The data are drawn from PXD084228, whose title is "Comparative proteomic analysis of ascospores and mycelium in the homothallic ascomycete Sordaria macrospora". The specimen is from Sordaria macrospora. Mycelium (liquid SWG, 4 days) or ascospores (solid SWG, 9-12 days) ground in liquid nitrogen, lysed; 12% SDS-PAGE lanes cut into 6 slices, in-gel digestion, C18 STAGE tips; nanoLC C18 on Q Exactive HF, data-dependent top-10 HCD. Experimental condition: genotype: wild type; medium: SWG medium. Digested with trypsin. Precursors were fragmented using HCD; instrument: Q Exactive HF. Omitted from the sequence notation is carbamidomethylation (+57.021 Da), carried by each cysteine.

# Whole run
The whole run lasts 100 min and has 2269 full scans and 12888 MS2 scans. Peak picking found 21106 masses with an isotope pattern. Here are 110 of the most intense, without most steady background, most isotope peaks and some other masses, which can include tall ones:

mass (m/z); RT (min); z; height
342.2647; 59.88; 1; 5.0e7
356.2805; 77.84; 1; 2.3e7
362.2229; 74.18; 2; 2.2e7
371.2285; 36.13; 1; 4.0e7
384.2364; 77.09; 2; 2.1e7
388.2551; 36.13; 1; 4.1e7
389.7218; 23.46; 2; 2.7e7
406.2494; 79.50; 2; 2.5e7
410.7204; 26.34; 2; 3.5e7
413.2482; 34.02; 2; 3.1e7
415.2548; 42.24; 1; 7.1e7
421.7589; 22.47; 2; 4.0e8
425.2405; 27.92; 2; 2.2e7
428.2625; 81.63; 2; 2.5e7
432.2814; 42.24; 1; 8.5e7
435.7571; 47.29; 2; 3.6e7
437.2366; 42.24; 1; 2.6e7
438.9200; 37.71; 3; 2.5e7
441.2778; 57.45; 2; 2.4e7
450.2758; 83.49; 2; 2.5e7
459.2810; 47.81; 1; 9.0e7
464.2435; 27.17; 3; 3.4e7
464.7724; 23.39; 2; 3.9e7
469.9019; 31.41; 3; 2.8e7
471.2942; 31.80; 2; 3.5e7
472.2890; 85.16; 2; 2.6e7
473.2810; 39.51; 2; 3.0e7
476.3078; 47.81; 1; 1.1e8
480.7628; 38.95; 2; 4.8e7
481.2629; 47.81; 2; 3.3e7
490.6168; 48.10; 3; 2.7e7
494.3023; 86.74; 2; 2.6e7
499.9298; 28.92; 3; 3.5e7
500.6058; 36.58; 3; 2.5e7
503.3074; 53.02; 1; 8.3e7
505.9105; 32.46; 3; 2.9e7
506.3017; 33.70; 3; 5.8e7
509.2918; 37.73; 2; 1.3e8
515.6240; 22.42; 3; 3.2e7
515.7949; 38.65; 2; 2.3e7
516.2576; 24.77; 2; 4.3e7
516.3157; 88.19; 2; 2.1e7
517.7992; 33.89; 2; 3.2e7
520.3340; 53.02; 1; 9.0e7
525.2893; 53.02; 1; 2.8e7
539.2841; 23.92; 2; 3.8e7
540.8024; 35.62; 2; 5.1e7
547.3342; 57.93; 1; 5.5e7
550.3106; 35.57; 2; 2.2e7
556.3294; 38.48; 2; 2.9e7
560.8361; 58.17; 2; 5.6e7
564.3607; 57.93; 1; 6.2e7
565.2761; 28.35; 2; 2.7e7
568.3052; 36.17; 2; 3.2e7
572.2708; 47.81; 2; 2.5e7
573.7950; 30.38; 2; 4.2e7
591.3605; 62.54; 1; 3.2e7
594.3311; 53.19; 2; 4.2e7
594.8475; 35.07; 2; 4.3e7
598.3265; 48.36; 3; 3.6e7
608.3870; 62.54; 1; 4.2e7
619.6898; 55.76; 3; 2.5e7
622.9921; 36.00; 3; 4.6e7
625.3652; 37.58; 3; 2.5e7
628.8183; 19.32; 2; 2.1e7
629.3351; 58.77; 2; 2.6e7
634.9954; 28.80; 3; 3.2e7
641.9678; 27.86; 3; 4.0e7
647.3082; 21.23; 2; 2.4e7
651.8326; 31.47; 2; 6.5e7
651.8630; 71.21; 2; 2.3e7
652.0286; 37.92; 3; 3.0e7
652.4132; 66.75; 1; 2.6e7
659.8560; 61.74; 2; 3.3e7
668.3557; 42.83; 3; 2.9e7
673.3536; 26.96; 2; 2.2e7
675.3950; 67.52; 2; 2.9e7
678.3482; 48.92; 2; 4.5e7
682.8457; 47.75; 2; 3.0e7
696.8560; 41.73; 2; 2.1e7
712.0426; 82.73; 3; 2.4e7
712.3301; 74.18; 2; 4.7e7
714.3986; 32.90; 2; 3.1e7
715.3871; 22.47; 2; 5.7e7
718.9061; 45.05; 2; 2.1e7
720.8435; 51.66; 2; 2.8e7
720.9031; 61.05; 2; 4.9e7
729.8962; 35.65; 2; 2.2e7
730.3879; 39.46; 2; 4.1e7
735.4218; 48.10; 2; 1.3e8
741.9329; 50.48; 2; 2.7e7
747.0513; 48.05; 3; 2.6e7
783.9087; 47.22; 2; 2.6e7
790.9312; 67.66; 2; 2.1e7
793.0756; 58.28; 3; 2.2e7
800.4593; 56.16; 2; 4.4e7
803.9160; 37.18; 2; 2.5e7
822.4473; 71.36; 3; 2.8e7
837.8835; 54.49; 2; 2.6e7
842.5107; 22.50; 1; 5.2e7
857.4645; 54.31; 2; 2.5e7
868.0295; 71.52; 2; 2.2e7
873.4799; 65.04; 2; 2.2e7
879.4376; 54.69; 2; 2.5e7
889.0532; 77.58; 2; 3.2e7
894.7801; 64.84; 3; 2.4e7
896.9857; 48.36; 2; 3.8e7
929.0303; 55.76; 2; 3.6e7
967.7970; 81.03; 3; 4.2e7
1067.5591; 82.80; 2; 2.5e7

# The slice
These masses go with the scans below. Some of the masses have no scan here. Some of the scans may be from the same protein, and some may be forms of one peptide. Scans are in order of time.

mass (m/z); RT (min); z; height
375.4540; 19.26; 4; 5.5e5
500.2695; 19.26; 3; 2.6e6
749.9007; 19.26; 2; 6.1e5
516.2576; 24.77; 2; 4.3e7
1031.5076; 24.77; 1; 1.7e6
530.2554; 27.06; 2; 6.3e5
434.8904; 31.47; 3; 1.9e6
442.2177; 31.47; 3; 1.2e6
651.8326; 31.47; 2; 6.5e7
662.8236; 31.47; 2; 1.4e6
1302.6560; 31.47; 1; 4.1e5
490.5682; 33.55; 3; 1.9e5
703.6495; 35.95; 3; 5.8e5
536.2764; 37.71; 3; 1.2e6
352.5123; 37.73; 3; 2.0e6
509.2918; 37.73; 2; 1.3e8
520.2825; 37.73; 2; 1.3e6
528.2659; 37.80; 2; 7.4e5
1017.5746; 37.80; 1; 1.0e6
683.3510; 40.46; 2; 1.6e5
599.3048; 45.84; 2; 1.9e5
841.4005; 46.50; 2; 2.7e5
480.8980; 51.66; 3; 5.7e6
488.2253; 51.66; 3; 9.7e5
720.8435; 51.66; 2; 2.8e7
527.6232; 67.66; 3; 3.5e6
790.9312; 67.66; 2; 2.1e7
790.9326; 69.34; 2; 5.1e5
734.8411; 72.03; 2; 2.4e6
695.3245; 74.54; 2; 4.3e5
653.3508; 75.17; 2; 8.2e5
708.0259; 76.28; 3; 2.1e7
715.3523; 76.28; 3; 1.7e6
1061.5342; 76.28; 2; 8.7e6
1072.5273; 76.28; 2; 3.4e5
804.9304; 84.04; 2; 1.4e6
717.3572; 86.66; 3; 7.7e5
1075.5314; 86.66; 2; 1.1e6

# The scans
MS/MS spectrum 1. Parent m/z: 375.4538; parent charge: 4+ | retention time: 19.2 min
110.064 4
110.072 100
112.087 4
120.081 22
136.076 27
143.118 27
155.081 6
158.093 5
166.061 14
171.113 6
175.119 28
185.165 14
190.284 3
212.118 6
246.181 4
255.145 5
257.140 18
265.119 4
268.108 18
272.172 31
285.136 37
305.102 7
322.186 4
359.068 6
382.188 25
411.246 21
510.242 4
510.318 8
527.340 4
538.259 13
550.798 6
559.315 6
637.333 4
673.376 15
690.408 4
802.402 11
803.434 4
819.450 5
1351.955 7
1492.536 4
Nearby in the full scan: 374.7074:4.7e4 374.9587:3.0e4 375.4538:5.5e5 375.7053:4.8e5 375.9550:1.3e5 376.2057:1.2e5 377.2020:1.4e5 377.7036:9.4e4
Explained peaks: 110.072 -> immonium H, 112.087 -> immonium R-NH3, 120.081 -> immonium F, 136.076 -> immonium Y, 143.118 -> internal-AV-CO, 158.093 -> y1-NH3, 171.113 -> internal-AV, 175.119 -> y1, 255.145 -> y2-NH3, 257.140 -> internal-FH-CO, 272.172 -> y2, 285.136 -> internal-FH, 382.188 -> b3, 411.246 -> y3-NH3, 510.242 -> b4, 510.318 -> y4-NH3, 527.340 -> y4, 550.798 -> y9-NH3^2+, 559.315 -> y9^2+, 673.376 -> y5-NH3, 690.408 -> y5, 819.450 -> y6
Call: PFHQAVEYVRPR
Reliability: high
Could also be: n/a

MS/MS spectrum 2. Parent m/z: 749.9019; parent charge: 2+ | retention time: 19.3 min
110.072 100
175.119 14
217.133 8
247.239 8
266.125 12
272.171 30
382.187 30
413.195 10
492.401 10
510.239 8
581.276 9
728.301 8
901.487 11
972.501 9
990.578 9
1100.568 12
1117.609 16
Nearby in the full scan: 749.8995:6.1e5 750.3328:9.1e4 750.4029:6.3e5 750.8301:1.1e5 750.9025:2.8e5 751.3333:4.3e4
Same neutral mass as scan 1, in a different charge state and at about the same time. Shared peaks include that scan's b3, y1 and y2.
Explained peaks: 110.072 -> immonium H, 175.119 -> y1, 217.133 -> a2, 266.125 -> internal-HQ, 272.171 -> y2, 382.187 -> b3, 413.195 -> internal-FHQ, 581.276 -> b5, 901.487 -> y7-NH3, 1117.609 -> y9
Call: PFHQAVEYVRPR
Reliability: fairly high
Could also be: n/a

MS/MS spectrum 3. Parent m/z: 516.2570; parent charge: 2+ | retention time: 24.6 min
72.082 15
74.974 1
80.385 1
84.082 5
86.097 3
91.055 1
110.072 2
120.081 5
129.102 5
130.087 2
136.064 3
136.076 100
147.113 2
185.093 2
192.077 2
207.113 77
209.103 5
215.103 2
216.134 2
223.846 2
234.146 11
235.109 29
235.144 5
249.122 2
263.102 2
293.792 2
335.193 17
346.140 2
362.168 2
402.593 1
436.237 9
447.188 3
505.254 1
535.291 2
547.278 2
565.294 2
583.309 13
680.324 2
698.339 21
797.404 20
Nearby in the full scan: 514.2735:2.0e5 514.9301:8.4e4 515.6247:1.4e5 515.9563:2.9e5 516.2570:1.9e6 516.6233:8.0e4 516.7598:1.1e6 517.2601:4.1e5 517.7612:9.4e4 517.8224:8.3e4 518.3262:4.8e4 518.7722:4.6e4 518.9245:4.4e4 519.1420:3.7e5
Explained peaks: 72.082 -> immonium V, 84.082 -> immonium K-NH3, 120.081 -> immonium F, 129.102 -> y1-H2O, 130.087 -> y1-NH3, 136.076 -> immonium Y, 147.113 -> y1, 207.113 -> a2, 215.103 -> internal-VD, 216.134 -> y2-H2O, 234.146 -> y2, 235.109 -> b2, 249.122 -> internal-FT, 263.102 -> internal-DF, 335.193 -> y3, 436.237 -> y4, 565.294 -> y5-H2O, 583.309 -> y5, 680.324 -> y6-H2O, 698.339 -> y6, 797.404 -> y7
Call: AYVDFTTSK
Reliability: high
Could also be: n/a

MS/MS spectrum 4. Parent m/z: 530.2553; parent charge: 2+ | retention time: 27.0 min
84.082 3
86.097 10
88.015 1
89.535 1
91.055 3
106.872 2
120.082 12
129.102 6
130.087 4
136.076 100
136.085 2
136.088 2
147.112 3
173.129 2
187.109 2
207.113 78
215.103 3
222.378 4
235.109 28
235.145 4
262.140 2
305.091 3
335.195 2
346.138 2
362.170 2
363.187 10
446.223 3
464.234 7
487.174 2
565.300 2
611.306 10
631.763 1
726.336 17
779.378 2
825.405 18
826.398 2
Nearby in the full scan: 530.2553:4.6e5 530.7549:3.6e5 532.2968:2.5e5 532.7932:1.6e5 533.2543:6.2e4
Relative to scan 3, the neutral mass is about 28.00 Da heavier. Recurring here: scan 3's b2 and y1. Shifted by that mass: that scan's y2 to 262.140, y3 to 363.187, y4 to 464.234, y5 to 611.306, y6 to 726.336.
Explained peaks: 84.082 -> immonium K-NH3, 120.082 -> immonium F, 129.102 -> y1-H2O, 130.087 -> y1-NH3, 136.076 -> immonium Y, 147.112 -> y1, 187.109 -> internal-VD-CO, 207.113 -> a2, 215.103 -> internal-VD, 235.109 -> b2, 262.140 -> y2, 362.170 -> internal-VDF, 363.187 -> y3, 446.223 -> y4-H2O, 464.234 -> y4, 611.306 -> y5, 726.336 -> y6, 825.405 -> y7
Call: AYVDFTTS[Formyl]K
Reliability: fairly high
Could also be: n/a

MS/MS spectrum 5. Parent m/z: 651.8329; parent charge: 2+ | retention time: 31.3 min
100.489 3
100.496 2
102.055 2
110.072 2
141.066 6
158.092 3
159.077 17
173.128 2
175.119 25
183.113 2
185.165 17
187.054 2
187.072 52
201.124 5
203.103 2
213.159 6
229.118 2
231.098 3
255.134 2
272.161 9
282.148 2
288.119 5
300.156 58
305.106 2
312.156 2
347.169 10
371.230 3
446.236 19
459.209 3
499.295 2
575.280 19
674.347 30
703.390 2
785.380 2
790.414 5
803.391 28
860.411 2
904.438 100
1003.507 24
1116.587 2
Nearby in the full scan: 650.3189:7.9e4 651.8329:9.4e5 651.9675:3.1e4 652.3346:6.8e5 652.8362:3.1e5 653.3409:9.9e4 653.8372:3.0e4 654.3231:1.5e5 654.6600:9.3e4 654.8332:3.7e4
Explained peaks: 102.055 -> immonium E, 158.092 -> y1-NH3, 159.077 -> a2, 173.128 -> internal-VT-CO, 175.119 -> y1, 183.113 -> internal-VT-H2O, 185.165 -> internal-LV-CO, 187.072 -> b2, 201.124 -> internal-VT, 203.103 -> internal-TE-CO, 213.159 -> internal-LV, 229.118 -> internal-EV, 231.098 -> internal-TE, 272.161 -> a3, 282.148 -> b3-H2O, 300.156 -> b3, 347.169 -> y3, 446.236 -> y4, 459.209 -> internal-TEVE, 575.280 -> y5, 674.347 -> y6, 785.380 -> y7-H2O, 803.391 -> y7, 904.438 -> y8, 1003.507 -> y9, 1116.587 -> y10
Call: GELVTEVEVGDR
Reliability: high
Could also be: n/a

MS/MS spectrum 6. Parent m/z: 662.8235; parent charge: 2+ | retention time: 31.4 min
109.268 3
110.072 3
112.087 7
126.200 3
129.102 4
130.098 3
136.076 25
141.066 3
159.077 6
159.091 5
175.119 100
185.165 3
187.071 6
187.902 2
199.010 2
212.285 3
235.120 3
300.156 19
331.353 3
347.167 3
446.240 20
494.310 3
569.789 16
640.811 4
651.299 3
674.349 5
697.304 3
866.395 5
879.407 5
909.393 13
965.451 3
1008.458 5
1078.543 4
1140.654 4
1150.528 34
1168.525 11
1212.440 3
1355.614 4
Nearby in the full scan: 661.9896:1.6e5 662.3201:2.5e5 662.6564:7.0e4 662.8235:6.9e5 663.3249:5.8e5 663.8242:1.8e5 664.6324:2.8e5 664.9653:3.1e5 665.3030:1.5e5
Against scan 5, this peptide measures about 21.98 Da heavier. Shared peaks include scan 5's b2, b3, y1, y3, y4 and y6.
Explained peaks: 112.087 -> immonium R-NH3, 159.077 -> a2, 175.119 -> y1, 187.071 -> b2, 300.156 -> b3, 347.167 -> y3, 446.240 -> y4, 569.789 -> y10^2+, 651.299 -> b6, 674.349 -> y6, 879.407 -> b8, 909.393 -> y8-NH3, 1008.458 -> y9-NH3, 1150.528 -> b11
Call: GELVTEVEVGDR, carrying a sodium ion in place of a proton (+21.982 Da) at an undetermined site
Reliability: fairly high
Could also be: n/a

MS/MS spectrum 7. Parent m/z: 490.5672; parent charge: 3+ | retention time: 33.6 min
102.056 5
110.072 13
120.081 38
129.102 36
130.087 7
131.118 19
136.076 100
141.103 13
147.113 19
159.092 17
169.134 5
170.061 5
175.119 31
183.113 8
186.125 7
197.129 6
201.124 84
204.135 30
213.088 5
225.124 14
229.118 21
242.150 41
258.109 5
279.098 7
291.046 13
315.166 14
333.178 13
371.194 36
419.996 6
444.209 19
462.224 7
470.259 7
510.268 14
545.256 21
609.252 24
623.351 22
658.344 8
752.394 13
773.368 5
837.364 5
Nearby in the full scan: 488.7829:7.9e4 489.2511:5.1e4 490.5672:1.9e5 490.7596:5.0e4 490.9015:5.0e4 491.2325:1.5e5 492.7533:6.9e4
Explained peaks: 102.056 -> immonium E, 129.102 -> y1-H2O, 130.087 -> y1-NH3, 136.076 -> immonium Y, 147.113 -> y1, 186.125 -> y2-H2O, 201.124 -> internal-EV-CO, 204.135 -> y2, 225.124 -> b2-NH3, 229.118 -> internal-EV, 242.150 -> b2, 258.109 -> internal-QE, 279.098 -> internal-YD, 315.166 -> y3-H2O, 333.178 -> y3, 371.194 -> b3, 444.209 -> y4-H2O, 462.224 -> y4, 470.259 -> b4, 545.256 -> y5-CH4SO, 609.252 -> y5, 658.344 -> y6-CH4SO, 773.368 -> y7-CH4SO, 837.364 -> y7
Call: LQEVYDLM[Oxidation]EEGK
Reliability: high
Could also be: n/a

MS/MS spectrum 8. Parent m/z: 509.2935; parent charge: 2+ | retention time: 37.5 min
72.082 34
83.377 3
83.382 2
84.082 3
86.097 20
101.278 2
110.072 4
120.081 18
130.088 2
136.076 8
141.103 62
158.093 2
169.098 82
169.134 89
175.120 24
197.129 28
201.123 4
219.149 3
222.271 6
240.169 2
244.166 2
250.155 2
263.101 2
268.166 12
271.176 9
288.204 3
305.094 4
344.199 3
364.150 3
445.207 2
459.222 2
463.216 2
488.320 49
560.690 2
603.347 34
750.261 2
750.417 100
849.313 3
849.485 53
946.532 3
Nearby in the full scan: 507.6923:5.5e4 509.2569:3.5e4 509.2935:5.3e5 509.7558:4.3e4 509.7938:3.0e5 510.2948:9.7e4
Explained peaks: 72.082 -> immonium V, 86.097 -> immonium L/I, 120.081 -> immonium F, 141.103 -> a2, 158.093 -> y1-NH3, 169.098 -> b2, 169.134 -> internal-PV-CO, 175.120 -> y1, 197.129 -> internal-PV, 201.123 -> internal-TV, 240.169 -> a3, 250.155 -> b3-H2O, 263.101 -> internal-FD, 268.166 -> b3, 271.176 -> y2-NH3, 288.204 -> y2, 344.199 -> internal-PVF, 364.150 -> internal-FDT, 459.222 -> internal-PVFD, 488.320 -> y4, 603.347 -> y5, 750.417 -> y6, 849.485 -> y7, 946.532 -> y8
Call: APVFDTVIR
Reliability: high
Could also be: n/a

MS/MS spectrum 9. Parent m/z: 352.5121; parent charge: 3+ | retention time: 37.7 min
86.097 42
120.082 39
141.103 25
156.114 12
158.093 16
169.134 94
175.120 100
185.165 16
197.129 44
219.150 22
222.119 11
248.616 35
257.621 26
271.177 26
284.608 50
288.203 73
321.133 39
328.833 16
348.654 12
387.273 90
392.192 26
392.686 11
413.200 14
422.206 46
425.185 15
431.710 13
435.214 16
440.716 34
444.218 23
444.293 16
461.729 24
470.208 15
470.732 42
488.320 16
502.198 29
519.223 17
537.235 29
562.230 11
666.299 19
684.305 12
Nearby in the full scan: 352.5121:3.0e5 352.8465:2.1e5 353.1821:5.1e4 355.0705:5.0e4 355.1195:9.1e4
Compared with scan 8, the neutral mass is about 37.94 Da heavier. Shared peaks include that scan's y1, y2 and y4.
Explained peaks: 86.097 -> immonium L/I, 120.082 -> immonium F, 141.103 -> a2, 158.093 -> y1-NH3, 175.120 -> y1, 271.177 -> y2-NH3, 288.203 -> y2, 328.833 -> y8^3+, 387.273 -> y3, 435.214 -> y7-H2O^2+, 444.218 -> y7^2+, 488.320 -> y4
Call: APVFDTVIR and a calcium ion in place of two protons (+37.947 Da), position not fixed by the fragments
Reliability: fairly high
Could also be: n/a

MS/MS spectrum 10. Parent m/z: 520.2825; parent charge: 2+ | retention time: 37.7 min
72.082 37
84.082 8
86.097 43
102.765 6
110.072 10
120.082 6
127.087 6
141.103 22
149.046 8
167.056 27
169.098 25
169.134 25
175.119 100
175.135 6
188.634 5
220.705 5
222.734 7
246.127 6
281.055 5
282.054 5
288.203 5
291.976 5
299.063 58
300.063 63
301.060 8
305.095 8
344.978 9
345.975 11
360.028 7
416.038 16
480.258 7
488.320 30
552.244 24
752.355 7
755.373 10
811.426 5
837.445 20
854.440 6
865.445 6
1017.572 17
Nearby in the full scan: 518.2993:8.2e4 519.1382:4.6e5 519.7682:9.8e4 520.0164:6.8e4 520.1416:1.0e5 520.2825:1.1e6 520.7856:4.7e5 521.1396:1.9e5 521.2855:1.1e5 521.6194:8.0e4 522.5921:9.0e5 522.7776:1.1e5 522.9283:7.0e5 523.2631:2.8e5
Against scan 8, this peptide measures about 21.98 Da heavier. Recurring here: that scan's b2, y1, y2 and y4.
Explained peaks: 72.082 -> immonium V, 86.097 -> immonium L/I, 120.082 -> immonium F, 141.103 -> a2, 169.098 -> b2, 175.119 -> y1, 288.203 -> y2, 488.320 -> y4, 552.244 -> b5, 752.355 -> b7, 755.373 -> y6-NH3, 837.445 -> a8, 854.440 -> y7-NH3, 865.445 -> b8
Call: APVFDTVIR + a sodium ion in place of a proton (+21.982 Da) (site open)
Reliability: fairly high
Could also be: n/a

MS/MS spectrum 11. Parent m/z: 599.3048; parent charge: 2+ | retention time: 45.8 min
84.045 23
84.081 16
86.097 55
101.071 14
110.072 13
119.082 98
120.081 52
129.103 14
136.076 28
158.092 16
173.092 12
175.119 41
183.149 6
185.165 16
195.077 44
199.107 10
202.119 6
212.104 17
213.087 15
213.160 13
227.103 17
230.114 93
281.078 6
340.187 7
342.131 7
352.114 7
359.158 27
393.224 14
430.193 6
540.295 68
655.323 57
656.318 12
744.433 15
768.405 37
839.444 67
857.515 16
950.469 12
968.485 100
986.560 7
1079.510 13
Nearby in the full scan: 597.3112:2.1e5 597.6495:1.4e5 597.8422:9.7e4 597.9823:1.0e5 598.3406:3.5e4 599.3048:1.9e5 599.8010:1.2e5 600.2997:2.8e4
Explained peaks: 84.045 -> immonium E-H2O, 86.097 -> immonium L/I, 101.071 -> immonium Q, 120.081 -> immonium F, 158.092 -> y1-NH3, 175.119 -> y1, 202.119 -> a2, 212.104 -> b2-H2O, 213.087 -> b2-NH3, 230.114 -> b2, 342.131 -> b3-NH3, 359.158 -> b3, 393.224 -> y3, 430.193 -> b4, 540.295 -> y4, 655.323 -> y5, 768.405 -> y6, 839.444 -> y7, 950.469 -> y8-H2O, 968.485 -> y8, 1079.510 -> y9-NH3
Call: TQEAIDFFAR
Reliability: high
Could also be: n/a

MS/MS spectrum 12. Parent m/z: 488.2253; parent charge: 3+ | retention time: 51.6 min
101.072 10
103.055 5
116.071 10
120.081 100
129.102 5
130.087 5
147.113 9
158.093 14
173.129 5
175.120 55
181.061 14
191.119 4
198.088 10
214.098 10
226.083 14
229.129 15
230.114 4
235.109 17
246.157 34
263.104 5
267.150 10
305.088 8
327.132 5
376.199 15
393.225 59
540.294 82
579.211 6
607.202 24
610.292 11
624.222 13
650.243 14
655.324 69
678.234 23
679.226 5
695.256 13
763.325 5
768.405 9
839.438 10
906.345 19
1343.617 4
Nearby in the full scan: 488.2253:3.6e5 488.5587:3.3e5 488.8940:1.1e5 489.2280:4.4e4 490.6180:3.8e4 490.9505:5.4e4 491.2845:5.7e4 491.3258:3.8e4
Compared with scan 11, this peptide measures about 265.06 Da heavier. Shared peaks include that scan's y1, y3, y4, y5, y6 and y7. Moved by the same mass: that scan's b3 to 624.222 (b5 here), b4 to 695.256 (b6 here).
Explained peaks: 101.072 -> a1, 120.081 -> immonium F, 158.093 -> y1-NH3, 175.120 -> y1, 226.083 -> b2-H2O, 229.129 -> y2-NH3, 230.114 -> internal-TQ, 235.109 -> internal-DF-CO, 246.157 -> y2, 263.104 -> internal-DF, 327.132 -> b3-H2O, 376.199 -> y3-NH3, 393.225 -> y3, 540.294 -> y4, 607.202 -> b5-NH3, 610.292 -> y10^2+, 624.222 -> b5, 655.324 -> y5, 678.234 -> b6-NH3, 695.256 -> b6, 768.405 -> y6, 839.438 -> y7, 906.345 -> b8-NH3
Call: QDTQEAIDFFAR, carrying a sodium ion in place of a proton (+21.982 Da) at an undetermined site
Reliability: fairly high
Could also be: n/a

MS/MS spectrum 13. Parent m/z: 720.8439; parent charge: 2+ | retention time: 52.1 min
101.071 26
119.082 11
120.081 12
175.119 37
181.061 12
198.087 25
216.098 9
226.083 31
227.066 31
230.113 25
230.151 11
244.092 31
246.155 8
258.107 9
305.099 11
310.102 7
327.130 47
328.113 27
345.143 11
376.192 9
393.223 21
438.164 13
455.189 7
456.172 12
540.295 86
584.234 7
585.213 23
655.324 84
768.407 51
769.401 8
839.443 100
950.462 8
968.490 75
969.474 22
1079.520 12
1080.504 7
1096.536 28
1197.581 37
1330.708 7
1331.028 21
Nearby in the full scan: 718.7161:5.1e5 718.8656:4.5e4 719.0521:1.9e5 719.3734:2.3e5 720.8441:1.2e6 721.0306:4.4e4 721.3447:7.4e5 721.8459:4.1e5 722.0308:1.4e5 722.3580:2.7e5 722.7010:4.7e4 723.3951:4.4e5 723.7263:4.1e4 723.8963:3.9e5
Compared with scan 12, this peptide measures about 21.98 Da lighter. The peaks in common include that scan's y1, y2, y3, y4, y5, y6 and y7.
Explained peaks: 101.071 -> a1, 120.081 -> immonium F, 175.119 -> y1, 216.098 -> a2, 226.083 -> b2-H2O, 227.066 -> b2-NH3, 230.113 -> internal-TQ, 244.092 -> b2, 246.155 -> y2, 258.107 -> internal-QE, 327.130 -> b3-H2O, 328.113 -> b3-NH3, 345.143 -> b3, 376.192 -> y3-NH3, 393.223 -> y3, 455.189 -> b4-H2O, 456.172 -> b4-NH3, 540.295 -> y4, 584.234 -> b5-H2O, 585.213 -> b5-NH3, 655.324 -> y5, 768.407 -> y6, 839.443 -> y7, 950.462 -> y8-H2O, 968.490 -> y8, 1079.520 -> y9-NH3, 1096.536 -> y9, 1197.581 -> y10
Call: QDTQEAIDFFAR
Reliability: high
Could also be: n/a

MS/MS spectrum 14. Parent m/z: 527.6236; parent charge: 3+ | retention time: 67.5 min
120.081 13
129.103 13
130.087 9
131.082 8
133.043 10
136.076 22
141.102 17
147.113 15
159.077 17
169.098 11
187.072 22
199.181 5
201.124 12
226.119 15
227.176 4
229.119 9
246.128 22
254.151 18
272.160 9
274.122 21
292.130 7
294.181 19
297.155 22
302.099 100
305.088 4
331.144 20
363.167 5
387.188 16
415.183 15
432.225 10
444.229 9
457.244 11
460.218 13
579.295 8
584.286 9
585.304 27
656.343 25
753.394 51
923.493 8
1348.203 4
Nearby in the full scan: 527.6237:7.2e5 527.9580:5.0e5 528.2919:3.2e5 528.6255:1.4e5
Explained peaks: 120.081 -> immonium F, 129.103 -> y1-H2O, 130.087 -> y1-NH3, 131.082 -> a2, 133.043 -> immonium C(cam), 136.076 -> immonium Y, 147.113 -> y1, 159.077 -> b2, 226.119 -> internal-PAG, 254.151 -> b3-H2O, 272.160 -> b3, 292.130 -> internal-GAY, 294.181 -> y2, 297.155 -> internal-PAGA, 331.144 -> internal-CIG, 363.167 -> internal-AGAY, 444.229 -> internal-ICIG, 457.244 -> y3, 460.218 -> internal-PAGAY, 585.304 -> y5, 656.343 -> y6, 753.394 -> y7, 923.493 -> y9
Call: GTIICIGLPAGAYFK
Reliability: high
Could also be: n/a

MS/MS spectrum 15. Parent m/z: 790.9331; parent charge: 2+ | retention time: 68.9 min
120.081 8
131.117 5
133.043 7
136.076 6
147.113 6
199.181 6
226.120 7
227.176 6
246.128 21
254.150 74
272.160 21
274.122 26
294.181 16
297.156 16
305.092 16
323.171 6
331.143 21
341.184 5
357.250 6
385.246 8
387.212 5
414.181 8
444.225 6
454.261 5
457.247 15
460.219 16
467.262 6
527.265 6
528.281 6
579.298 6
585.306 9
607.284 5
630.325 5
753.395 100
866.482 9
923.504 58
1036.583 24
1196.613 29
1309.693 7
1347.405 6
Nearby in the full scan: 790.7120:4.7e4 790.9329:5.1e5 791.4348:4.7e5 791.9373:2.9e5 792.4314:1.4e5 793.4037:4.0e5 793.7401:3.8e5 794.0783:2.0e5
Same neutral mass as scan 14, in a different charge state. Recurring here: that scan's b3, y1, y2, y3, y5, y7 and y9.
Explained peaks: 120.081 -> immonium F, 133.043 -> immonium C(cam), 136.076 -> immonium Y, 147.113 -> y1, 199.181 -> internal-II-CO, 226.120 -> internal-PAG, 227.176 -> internal-II, 246.128 -> internal-IC-CO, 254.150 -> b3-H2O, 272.160 -> b3, 274.122 -> internal-IC, 294.181 -> y2, 297.156 -> internal-PAGA, 331.143 -> internal-CIG, 357.250 -> a4, 385.246 -> b4, 457.247 -> y3, 460.219 -> internal-PAGAY, 527.265 -> b5-H2O, 528.281 -> y4, 585.306 -> y5, 607.284 -> internal-PAGAYF, 753.395 -> y7, 866.482 -> y8, 923.504 -> y9, 1036.583 -> y10, 1196.613 -> y11, 1309.693 -> y12
Call: GTIICIGLPAGAYFK
Reliability: high
Could also be: n/a

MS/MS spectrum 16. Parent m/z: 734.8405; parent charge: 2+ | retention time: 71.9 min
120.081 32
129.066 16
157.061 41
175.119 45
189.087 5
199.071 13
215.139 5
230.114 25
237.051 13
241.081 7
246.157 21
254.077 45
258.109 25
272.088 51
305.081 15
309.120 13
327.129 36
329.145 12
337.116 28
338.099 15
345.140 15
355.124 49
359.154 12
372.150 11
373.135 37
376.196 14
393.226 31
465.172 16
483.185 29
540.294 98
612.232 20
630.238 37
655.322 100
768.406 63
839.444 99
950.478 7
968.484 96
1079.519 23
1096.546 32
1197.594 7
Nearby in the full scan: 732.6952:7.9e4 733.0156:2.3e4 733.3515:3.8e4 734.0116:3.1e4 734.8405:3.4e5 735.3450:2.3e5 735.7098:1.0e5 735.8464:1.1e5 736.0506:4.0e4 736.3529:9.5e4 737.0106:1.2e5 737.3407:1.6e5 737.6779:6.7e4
Against scan 13, the neutral mass is about 27.99 Da heavier. Shared peaks include that scan's y3, y4, y5, y6, y7, y8, y9 and y10. Moved by the same mass: that scan's b2 to 272.088, b3 to 373.135.
Explained peaks: 120.081 -> immonium F, 129.066 -> a1, 157.061 -> b1, 175.119 -> y1, 230.114 -> internal-TQ, 246.157 -> y2, 254.077 -> b2-H2O, 258.109 -> internal-QE, 272.088 -> b2, 329.145 -> internal-QEA, 345.140 -> a3, 355.124 -> b3-H2O, 373.135 -> b3, 376.196 -> y3-NH3, 393.226 -> y3, 483.185 -> b4-H2O, 540.294 -> y4, 612.232 -> b5-H2O, 630.238 -> b5, 655.322 -> y5, 768.406 -> y6, 839.444 -> y7, 950.478 -> y8-H2O, 968.484 -> y8, 1079.519 -> y9-NH3, 1096.546 -> y9, 1197.594 -> y10
Call: [Formyl]-QDTQEAIDFFAR
Reliability: fairly high
Could also be: n/a

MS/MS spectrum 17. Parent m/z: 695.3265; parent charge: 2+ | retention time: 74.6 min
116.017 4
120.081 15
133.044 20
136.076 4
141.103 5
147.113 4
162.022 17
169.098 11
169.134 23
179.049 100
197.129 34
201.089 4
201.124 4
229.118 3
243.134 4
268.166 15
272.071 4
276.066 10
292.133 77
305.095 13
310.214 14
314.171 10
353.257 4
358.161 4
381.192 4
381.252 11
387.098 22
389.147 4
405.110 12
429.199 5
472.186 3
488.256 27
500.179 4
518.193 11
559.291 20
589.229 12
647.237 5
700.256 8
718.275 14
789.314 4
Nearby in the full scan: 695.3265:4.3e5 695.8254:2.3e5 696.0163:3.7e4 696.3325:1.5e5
Explained peaks: 133.044 -> immonium C(cam), 141.103 -> internal-AP-CO, 169.098 -> internal-AP, 169.134 -> internal-PV-CO, 179.049 -> y1, 197.129 -> internal-PV, 201.089 -> internal-EA, 201.124 -> internal-DL-CO, 229.118 -> internal-DL, 243.134 -> internal-LE, 268.166 -> internal-APV, 272.071 -> b2-H2O, 276.066 -> internal-CD, 292.133 -> y2, 310.214 -> internal-PVL, 314.171 -> internal-LEA, 358.161 -> internal-DLE, 381.252 -> internal-IAPV, 387.098 -> b3-H2O, 389.147 -> internal-CDL, 405.110 -> b3, 429.199 -> internal-DLEA, 488.256 -> y4, 500.179 -> b4-H2O, 518.193 -> b4, 559.291 -> y5, 647.237 -> b5, 700.256 -> b6-H2O, 718.275 -> b6
Call: ECDLEAIAPVLC
Reliability: high
Could also be: n/a

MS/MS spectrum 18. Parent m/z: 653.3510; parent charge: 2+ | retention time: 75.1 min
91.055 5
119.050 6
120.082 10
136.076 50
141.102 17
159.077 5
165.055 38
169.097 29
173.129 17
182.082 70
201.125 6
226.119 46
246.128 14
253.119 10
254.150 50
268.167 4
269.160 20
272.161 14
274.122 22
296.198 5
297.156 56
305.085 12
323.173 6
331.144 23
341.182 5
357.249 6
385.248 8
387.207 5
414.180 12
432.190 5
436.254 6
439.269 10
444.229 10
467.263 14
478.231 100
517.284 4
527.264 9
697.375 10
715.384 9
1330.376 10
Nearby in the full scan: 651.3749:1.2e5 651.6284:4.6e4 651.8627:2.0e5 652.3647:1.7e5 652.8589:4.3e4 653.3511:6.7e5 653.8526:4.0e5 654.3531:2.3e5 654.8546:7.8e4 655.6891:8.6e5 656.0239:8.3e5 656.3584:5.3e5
Against scan 14, the neutral mass is about 275.16 Da lighter. Shared peaks include that scan's b2 and b3. Moved by the same mass: that scan's y3 to 182.082 (y1 here), y7 to 478.231 (y5 here).
Explained peaks: 136.076 -> immonium Y, 141.102 -> internal-PA-CO, 159.077 -> b2, 169.097 -> internal-PA, 182.082 -> y1, 226.119 -> internal-PAG, 246.128 -> internal-IC-CO, 253.119 -> y2, 254.150 -> b3-H2O, 268.167 -> internal-GLP, 272.161 -> b3, 274.122 -> internal-IC, 297.156 -> internal-PAGA, 331.144 -> internal-CIG, 357.249 -> a4, 385.248 -> b4, 387.207 -> internal-IIC, 444.229 -> internal-ICIG, 478.231 -> y5, 527.264 -> b5-H2O, 697.375 -> b7-H2O, 715.384 -> b7
Call: GTIICIGLPAGAY
Reliability: high
Could also be: n/a

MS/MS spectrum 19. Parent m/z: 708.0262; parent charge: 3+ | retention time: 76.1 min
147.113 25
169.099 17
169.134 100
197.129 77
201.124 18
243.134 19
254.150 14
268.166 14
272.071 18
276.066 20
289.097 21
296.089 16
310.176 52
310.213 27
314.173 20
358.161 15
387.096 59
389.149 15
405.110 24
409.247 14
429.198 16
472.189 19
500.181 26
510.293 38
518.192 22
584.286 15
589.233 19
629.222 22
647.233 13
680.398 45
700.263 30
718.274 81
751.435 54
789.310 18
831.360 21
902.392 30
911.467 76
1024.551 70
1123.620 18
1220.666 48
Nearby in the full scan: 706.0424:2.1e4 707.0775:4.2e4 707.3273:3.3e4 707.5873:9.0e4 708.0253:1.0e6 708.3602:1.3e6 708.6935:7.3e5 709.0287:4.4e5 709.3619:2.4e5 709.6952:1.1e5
Compared with scan 17, this peptide measures about 732.42 Da heavier. The peaks in common include scan 17's b3, b4, b5 and b6. Shifted by that mass: that scan's y1 to 911.467 (y8 here), y2 to 1024.551 (y9 here), y4 to 1220.666 (y11 here).
Explained peaks: 147.113 -> y1, 169.099 -> internal-AP, 169.134 -> internal-PV-CO, 197.129 -> internal-PV, 201.124 -> internal-TV, 243.134 -> internal-LE, 268.166 -> internal-APV, 272.071 -> b2-H2O, 276.066 -> internal-CD, 289.097 -> internal-CAG, 310.176 -> y2, 310.213 -> internal-PVL, 314.173 -> internal-LEA, 358.161 -> internal-DLE, 387.096 -> b3-H2O, 389.149 -> internal-CDL, 405.110 -> b3, 409.247 -> y3, 429.198 -> internal-DLEA, 500.181 -> b4-H2O, 510.293 -> y4, 518.192 -> b4, 629.222 -> b5-H2O, 647.233 -> b5, 680.398 -> y6, 700.263 -> b6-H2O, 718.274 -> b6, 751.435 -> y7, 831.360 -> b7, 902.392 -> b8, 911.467 -> y8, 1024.551 -> y9, 1123.620 -> y10, 1220.666 -> y11
Call: ECDLEAIAPVLCAGITVYK
Reliability: high
Could also be: n/a

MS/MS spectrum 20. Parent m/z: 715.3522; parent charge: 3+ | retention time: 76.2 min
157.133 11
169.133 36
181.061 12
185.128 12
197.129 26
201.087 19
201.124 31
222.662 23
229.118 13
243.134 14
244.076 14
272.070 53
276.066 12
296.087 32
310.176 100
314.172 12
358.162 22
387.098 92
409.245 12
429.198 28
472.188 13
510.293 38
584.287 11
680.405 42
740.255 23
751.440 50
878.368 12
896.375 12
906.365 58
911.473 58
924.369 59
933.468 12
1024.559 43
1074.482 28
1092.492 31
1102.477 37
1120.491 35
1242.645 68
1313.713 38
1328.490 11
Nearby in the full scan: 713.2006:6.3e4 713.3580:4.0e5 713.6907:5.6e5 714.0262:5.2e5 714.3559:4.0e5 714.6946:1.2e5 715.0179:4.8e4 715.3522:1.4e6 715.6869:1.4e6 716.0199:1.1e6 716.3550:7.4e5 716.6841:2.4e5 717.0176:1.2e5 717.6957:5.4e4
Relative to scan 19, the neutral mass is about 21.98 Da heavier. The peaks in common include scan 19's y2, y3, y4, y6, y7, y8 and y9. Shifted by that mass: scan 19's b6 to 740.255, b8 to 924.369.
Explained peaks: 157.133 -> internal-AI-CO, 169.133 -> internal-PV-CO, 185.128 -> internal-AI, 197.129 -> internal-PV, 201.124 -> internal-TV, 229.118 -> internal-DL, 272.070 -> b2-H2O, 276.066 -> internal-CD, 310.176 -> y2, 387.098 -> b3-H2O, 409.245 -> y3, 510.293 -> y4, 680.405 -> y6, 740.255 -> b6, 751.440 -> y7, 906.365 -> b8-H2O, 911.473 -> y8, 924.369 -> b8, 1024.559 -> y9, 1102.477 -> b10-H2O, 1120.491 -> b10
Call: ECDLEAIAPVLCAGITVYK plus a sodium ion in place of a proton (+21.982 Da), site not determined
Reliability: fairly high
Could also be: n/a

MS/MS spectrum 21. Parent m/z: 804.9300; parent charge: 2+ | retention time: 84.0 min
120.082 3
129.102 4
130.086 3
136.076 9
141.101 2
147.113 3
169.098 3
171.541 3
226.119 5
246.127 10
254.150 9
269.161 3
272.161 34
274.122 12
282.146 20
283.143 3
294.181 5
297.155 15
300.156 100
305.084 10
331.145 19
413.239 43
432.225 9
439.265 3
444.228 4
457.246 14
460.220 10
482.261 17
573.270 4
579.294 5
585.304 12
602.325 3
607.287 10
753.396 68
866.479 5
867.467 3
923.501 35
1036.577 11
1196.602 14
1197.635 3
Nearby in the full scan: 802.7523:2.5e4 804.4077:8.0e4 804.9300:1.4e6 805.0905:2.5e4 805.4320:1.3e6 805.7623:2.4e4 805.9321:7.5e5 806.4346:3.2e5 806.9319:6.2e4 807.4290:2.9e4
Compared with scan 15, this peptide measures about 27.99 Da heavier. Recurring here: scan 15's y2, y3, y5, y7, y8, y9, y10 and y11. Moved by the same mass: that scan's b3 to 300.156, b4 to 413.239.
Explained peaks: 120.082 -> immonium F, 129.102 -> y1-H2O, 130.086 -> y1-NH3, 136.076 -> immonium Y, 141.101 -> internal-PA-CO, 147.113 -> y1, 169.098 -> internal-PA, 226.119 -> internal-PAG, 246.127 -> internal-IC-CO, 272.161 -> a3, 274.122 -> internal-IC, 282.146 -> b3-H2O, 294.181 -> y2, 297.155 -> internal-PAGA, 300.156 -> b3, 331.145 -> internal-CIG, 413.239 -> b4, 444.228 -> internal-ICIG, 457.246 -> y3, 460.220 -> internal-PAGAY, 573.270 -> b5, 585.304 -> y5, 607.287 -> internal-PAGAYF, 753.396 -> y7, 866.479 -> y8, 923.501 -> y9, 1036.577 -> y10, 1196.602 -> y11
Call: [Formyl]-GTIICIGLPAGAYFK
Reliability: fairly high
Could also be: n/a

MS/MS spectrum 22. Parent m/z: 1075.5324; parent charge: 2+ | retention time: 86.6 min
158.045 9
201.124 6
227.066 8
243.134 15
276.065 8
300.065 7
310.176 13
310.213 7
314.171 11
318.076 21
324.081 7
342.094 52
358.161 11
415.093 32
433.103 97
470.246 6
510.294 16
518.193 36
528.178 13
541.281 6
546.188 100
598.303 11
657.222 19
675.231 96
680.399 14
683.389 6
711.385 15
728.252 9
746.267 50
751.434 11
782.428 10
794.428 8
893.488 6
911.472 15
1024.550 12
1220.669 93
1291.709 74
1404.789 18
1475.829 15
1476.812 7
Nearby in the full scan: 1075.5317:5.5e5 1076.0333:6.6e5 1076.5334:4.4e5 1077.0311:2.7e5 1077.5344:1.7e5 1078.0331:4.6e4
Relative to scan 19, the neutral mass is about 27.99 Da heavier. Shared peaks include that scan's y2, y4, y6, y7, y8, y9 and y11. Shifted by that mass: scan 19's b3 to 433.103, b4 to 546.188, b5 to 675.231, b6 to 746.267.
Explained peaks: 158.045 -> b1, 201.124 -> internal-TV, 243.134 -> internal-LE, 276.065 -> internal-CD, 300.065 -> b2-H2O, 310.176 -> y2, 310.213 -> internal-PVL, 314.171 -> internal-LEA, 318.076 -> b2, 358.161 -> internal-DLE, 415.093 -> b3-H2O, 433.103 -> b3, 470.246 -> internal-PVLC, 510.294 -> y4, 518.193 -> a4, 528.178 -> b4-H2O, 541.281 -> internal-PVLCA, 546.188 -> b4, 598.303 -> internal-PVLCAG, 657.222 -> b5-H2O, 675.231 -> b5, 680.399 -> y6, 728.252 -> b6-H2O, 746.267 -> b6, 751.434 -> y7, 794.428 -> y15-NH3^2+, 911.472 -> y8, 1024.550 -> y9, 1220.669 -> y11, 1291.709 -> y12, 1404.789 -> y13, 1475.829 -> y14
Call: [Formyl]-ECDLEAIAPVLCAGITVYK
Reliability: fairly high
Could also be: n/a

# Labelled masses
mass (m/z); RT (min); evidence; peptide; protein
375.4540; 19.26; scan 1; PFHQAVEYVRPR; alcohol dehydrogenase (A0A8S8ZTK0)
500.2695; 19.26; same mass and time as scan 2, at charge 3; PFHQAVEYVRPR; alcohol dehydrogenase (A0A8S8ZTK0)
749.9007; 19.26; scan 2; PFHQAVEYVRPR; alcohol dehydrogenase (A0A8S8ZTK0)
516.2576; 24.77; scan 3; AYVDFTTSK; alcohol dehydrogenase (A0A8S8ZTK0)
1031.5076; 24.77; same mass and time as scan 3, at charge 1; AYVDFTTSK; alcohol dehydrogenase (A0A8S8ZTK0)
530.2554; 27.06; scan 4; AYVDFTTS[Formyl]K; alcohol dehydrogenase (A0A8S8ZTK0)
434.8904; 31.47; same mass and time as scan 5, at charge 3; GELVTEVEVGDR; alcohol dehydrogenase (A0A8S8ZTK0)
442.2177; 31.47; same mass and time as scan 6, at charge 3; GELVTEVEVGDR, carrying a sodium ion in place of a proton (+21.982 Da) at an undetermined site; alcohol dehydrogenase (A0A8S8ZTK0)
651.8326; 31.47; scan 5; GELVTEVEVGDR; alcohol dehydrogenase (A0A8S8ZTK0)
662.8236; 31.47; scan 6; GELVTEVEVGDR plus a sodium ion in place of a proton (+21.982 Da), site not determined; alcohol dehydrogenase (A0A8S8ZTK0)
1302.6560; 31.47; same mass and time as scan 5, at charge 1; GELVTEVEVGDR; alcohol dehydrogenase (A0A8S8ZTK0)
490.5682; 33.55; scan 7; LQEVYDLM[Oxidation]EEGK; alcohol dehydrogenase (A0A8S8ZTK0)
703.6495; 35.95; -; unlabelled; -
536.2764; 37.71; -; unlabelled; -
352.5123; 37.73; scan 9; APVFDTVIR and a calcium ion in place of two protons (+37.947 Da), position not fixed by the fragments; alcohol dehydrogenase (A0A8S8ZTK0)
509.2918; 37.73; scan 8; APVFDTVIR; alcohol dehydrogenase (A0A8S8ZTK0)
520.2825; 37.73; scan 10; APVFDTVIR + a sodium ion in place of a proton (+21.982 Da) (site open); alcohol dehydrogenase (A0A8S8ZTK0)
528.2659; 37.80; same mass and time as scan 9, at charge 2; APVFDTVIR with a calcium ion in place of two protons (+37.947 Da) (unlocalised); alcohol dehydrogenase (A0A8S8ZTK0)
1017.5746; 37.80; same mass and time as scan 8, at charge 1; APVFDTVIR; alcohol dehydrogenase (A0A8S8ZTK0)
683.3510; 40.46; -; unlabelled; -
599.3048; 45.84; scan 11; TQEAIDFFAR; alcohol dehydrogenase (A0A8S8ZTK0)
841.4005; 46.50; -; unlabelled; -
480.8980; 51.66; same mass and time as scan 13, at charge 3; QDTQEAIDFFAR; alcohol dehydrogenase (A0A8S8ZTK0)
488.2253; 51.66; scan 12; QDTQEAIDFFAR plus a sodium ion in place of a proton (+21.982 Da), site not determined; alcohol dehydrogenase (A0A8S8ZTK0)
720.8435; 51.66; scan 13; QDTQEAIDFFAR; alcohol dehydrogenase (A0A8S8ZTK0)
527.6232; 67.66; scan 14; GTIICIGLPAGAYFK; alcohol dehydrogenase (A0A8S8ZTK0)
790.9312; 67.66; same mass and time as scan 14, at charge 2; GTIICIGLPAGAYFK; alcohol dehydrogenase (A0A8S8ZTK0)
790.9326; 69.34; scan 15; GTIICIGLPAGAYFK; alcohol dehydrogenase (A0A8S8ZTK0)
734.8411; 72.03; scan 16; [Formyl]-QDTQEAIDFFAR; alcohol dehydrogenase (A0A8S8ZTK0)
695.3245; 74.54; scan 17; ECDLEAIAPVLC; alcohol dehydrogenase (A0A8S8ZTK0)
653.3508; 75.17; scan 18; GTIICIGLPAGAY; alcohol dehydrogenase (A0A8S8ZTK0)
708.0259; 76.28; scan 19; ECDLEAIAPVLCAGITVYK; alcohol dehydrogenase (A0A8S8ZTK0)
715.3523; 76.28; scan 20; ECDLEAIAPVLCAGITVYK with a sodium ion in place of a proton (+21.982 Da) (unlocalised); alcohol dehydrogenase (A0A8S8ZTK0)
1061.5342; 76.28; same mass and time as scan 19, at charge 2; ECDLEAIAPVLCAGITVYK; alcohol dehydrogenase (A0A8S8ZTK0)
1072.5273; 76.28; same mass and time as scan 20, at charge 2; ECDLEAIAPVLCAGITVYK with a sodium ion in place of a proton (+21.982 Da); the site is not settled; alcohol dehydrogenase (A0A8S8ZTK0)
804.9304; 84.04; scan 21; [Formyl]-GTIICIGLPAGAYFK; alcohol dehydrogenase (A0A8S8ZTK0)
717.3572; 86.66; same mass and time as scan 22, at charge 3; [Formyl]-ECDLEAIAPVLCAGITVYK; alcohol dehydrogenase (A0A8S8ZTK0)
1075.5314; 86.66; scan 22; [Formyl]-ECDLEAIAPVLCAGITVYK; alcohol dehydrogenase (A0A8S8ZTK0)

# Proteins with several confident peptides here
- Scans 1, 2, 3, 4, 5, 6, 7, 8, 9, 10, 11, 12, 13, 14, 15, 16, 17, 18, 19, 20, 21 and 22: 11 peptides of alcohol dehydrogenase (SMACR_02442, A0A8S8ZTK0). These scans cover residues 80-91, 146-164, 221-229, 257-292, 305-316 and 331-342 of its 353 residues.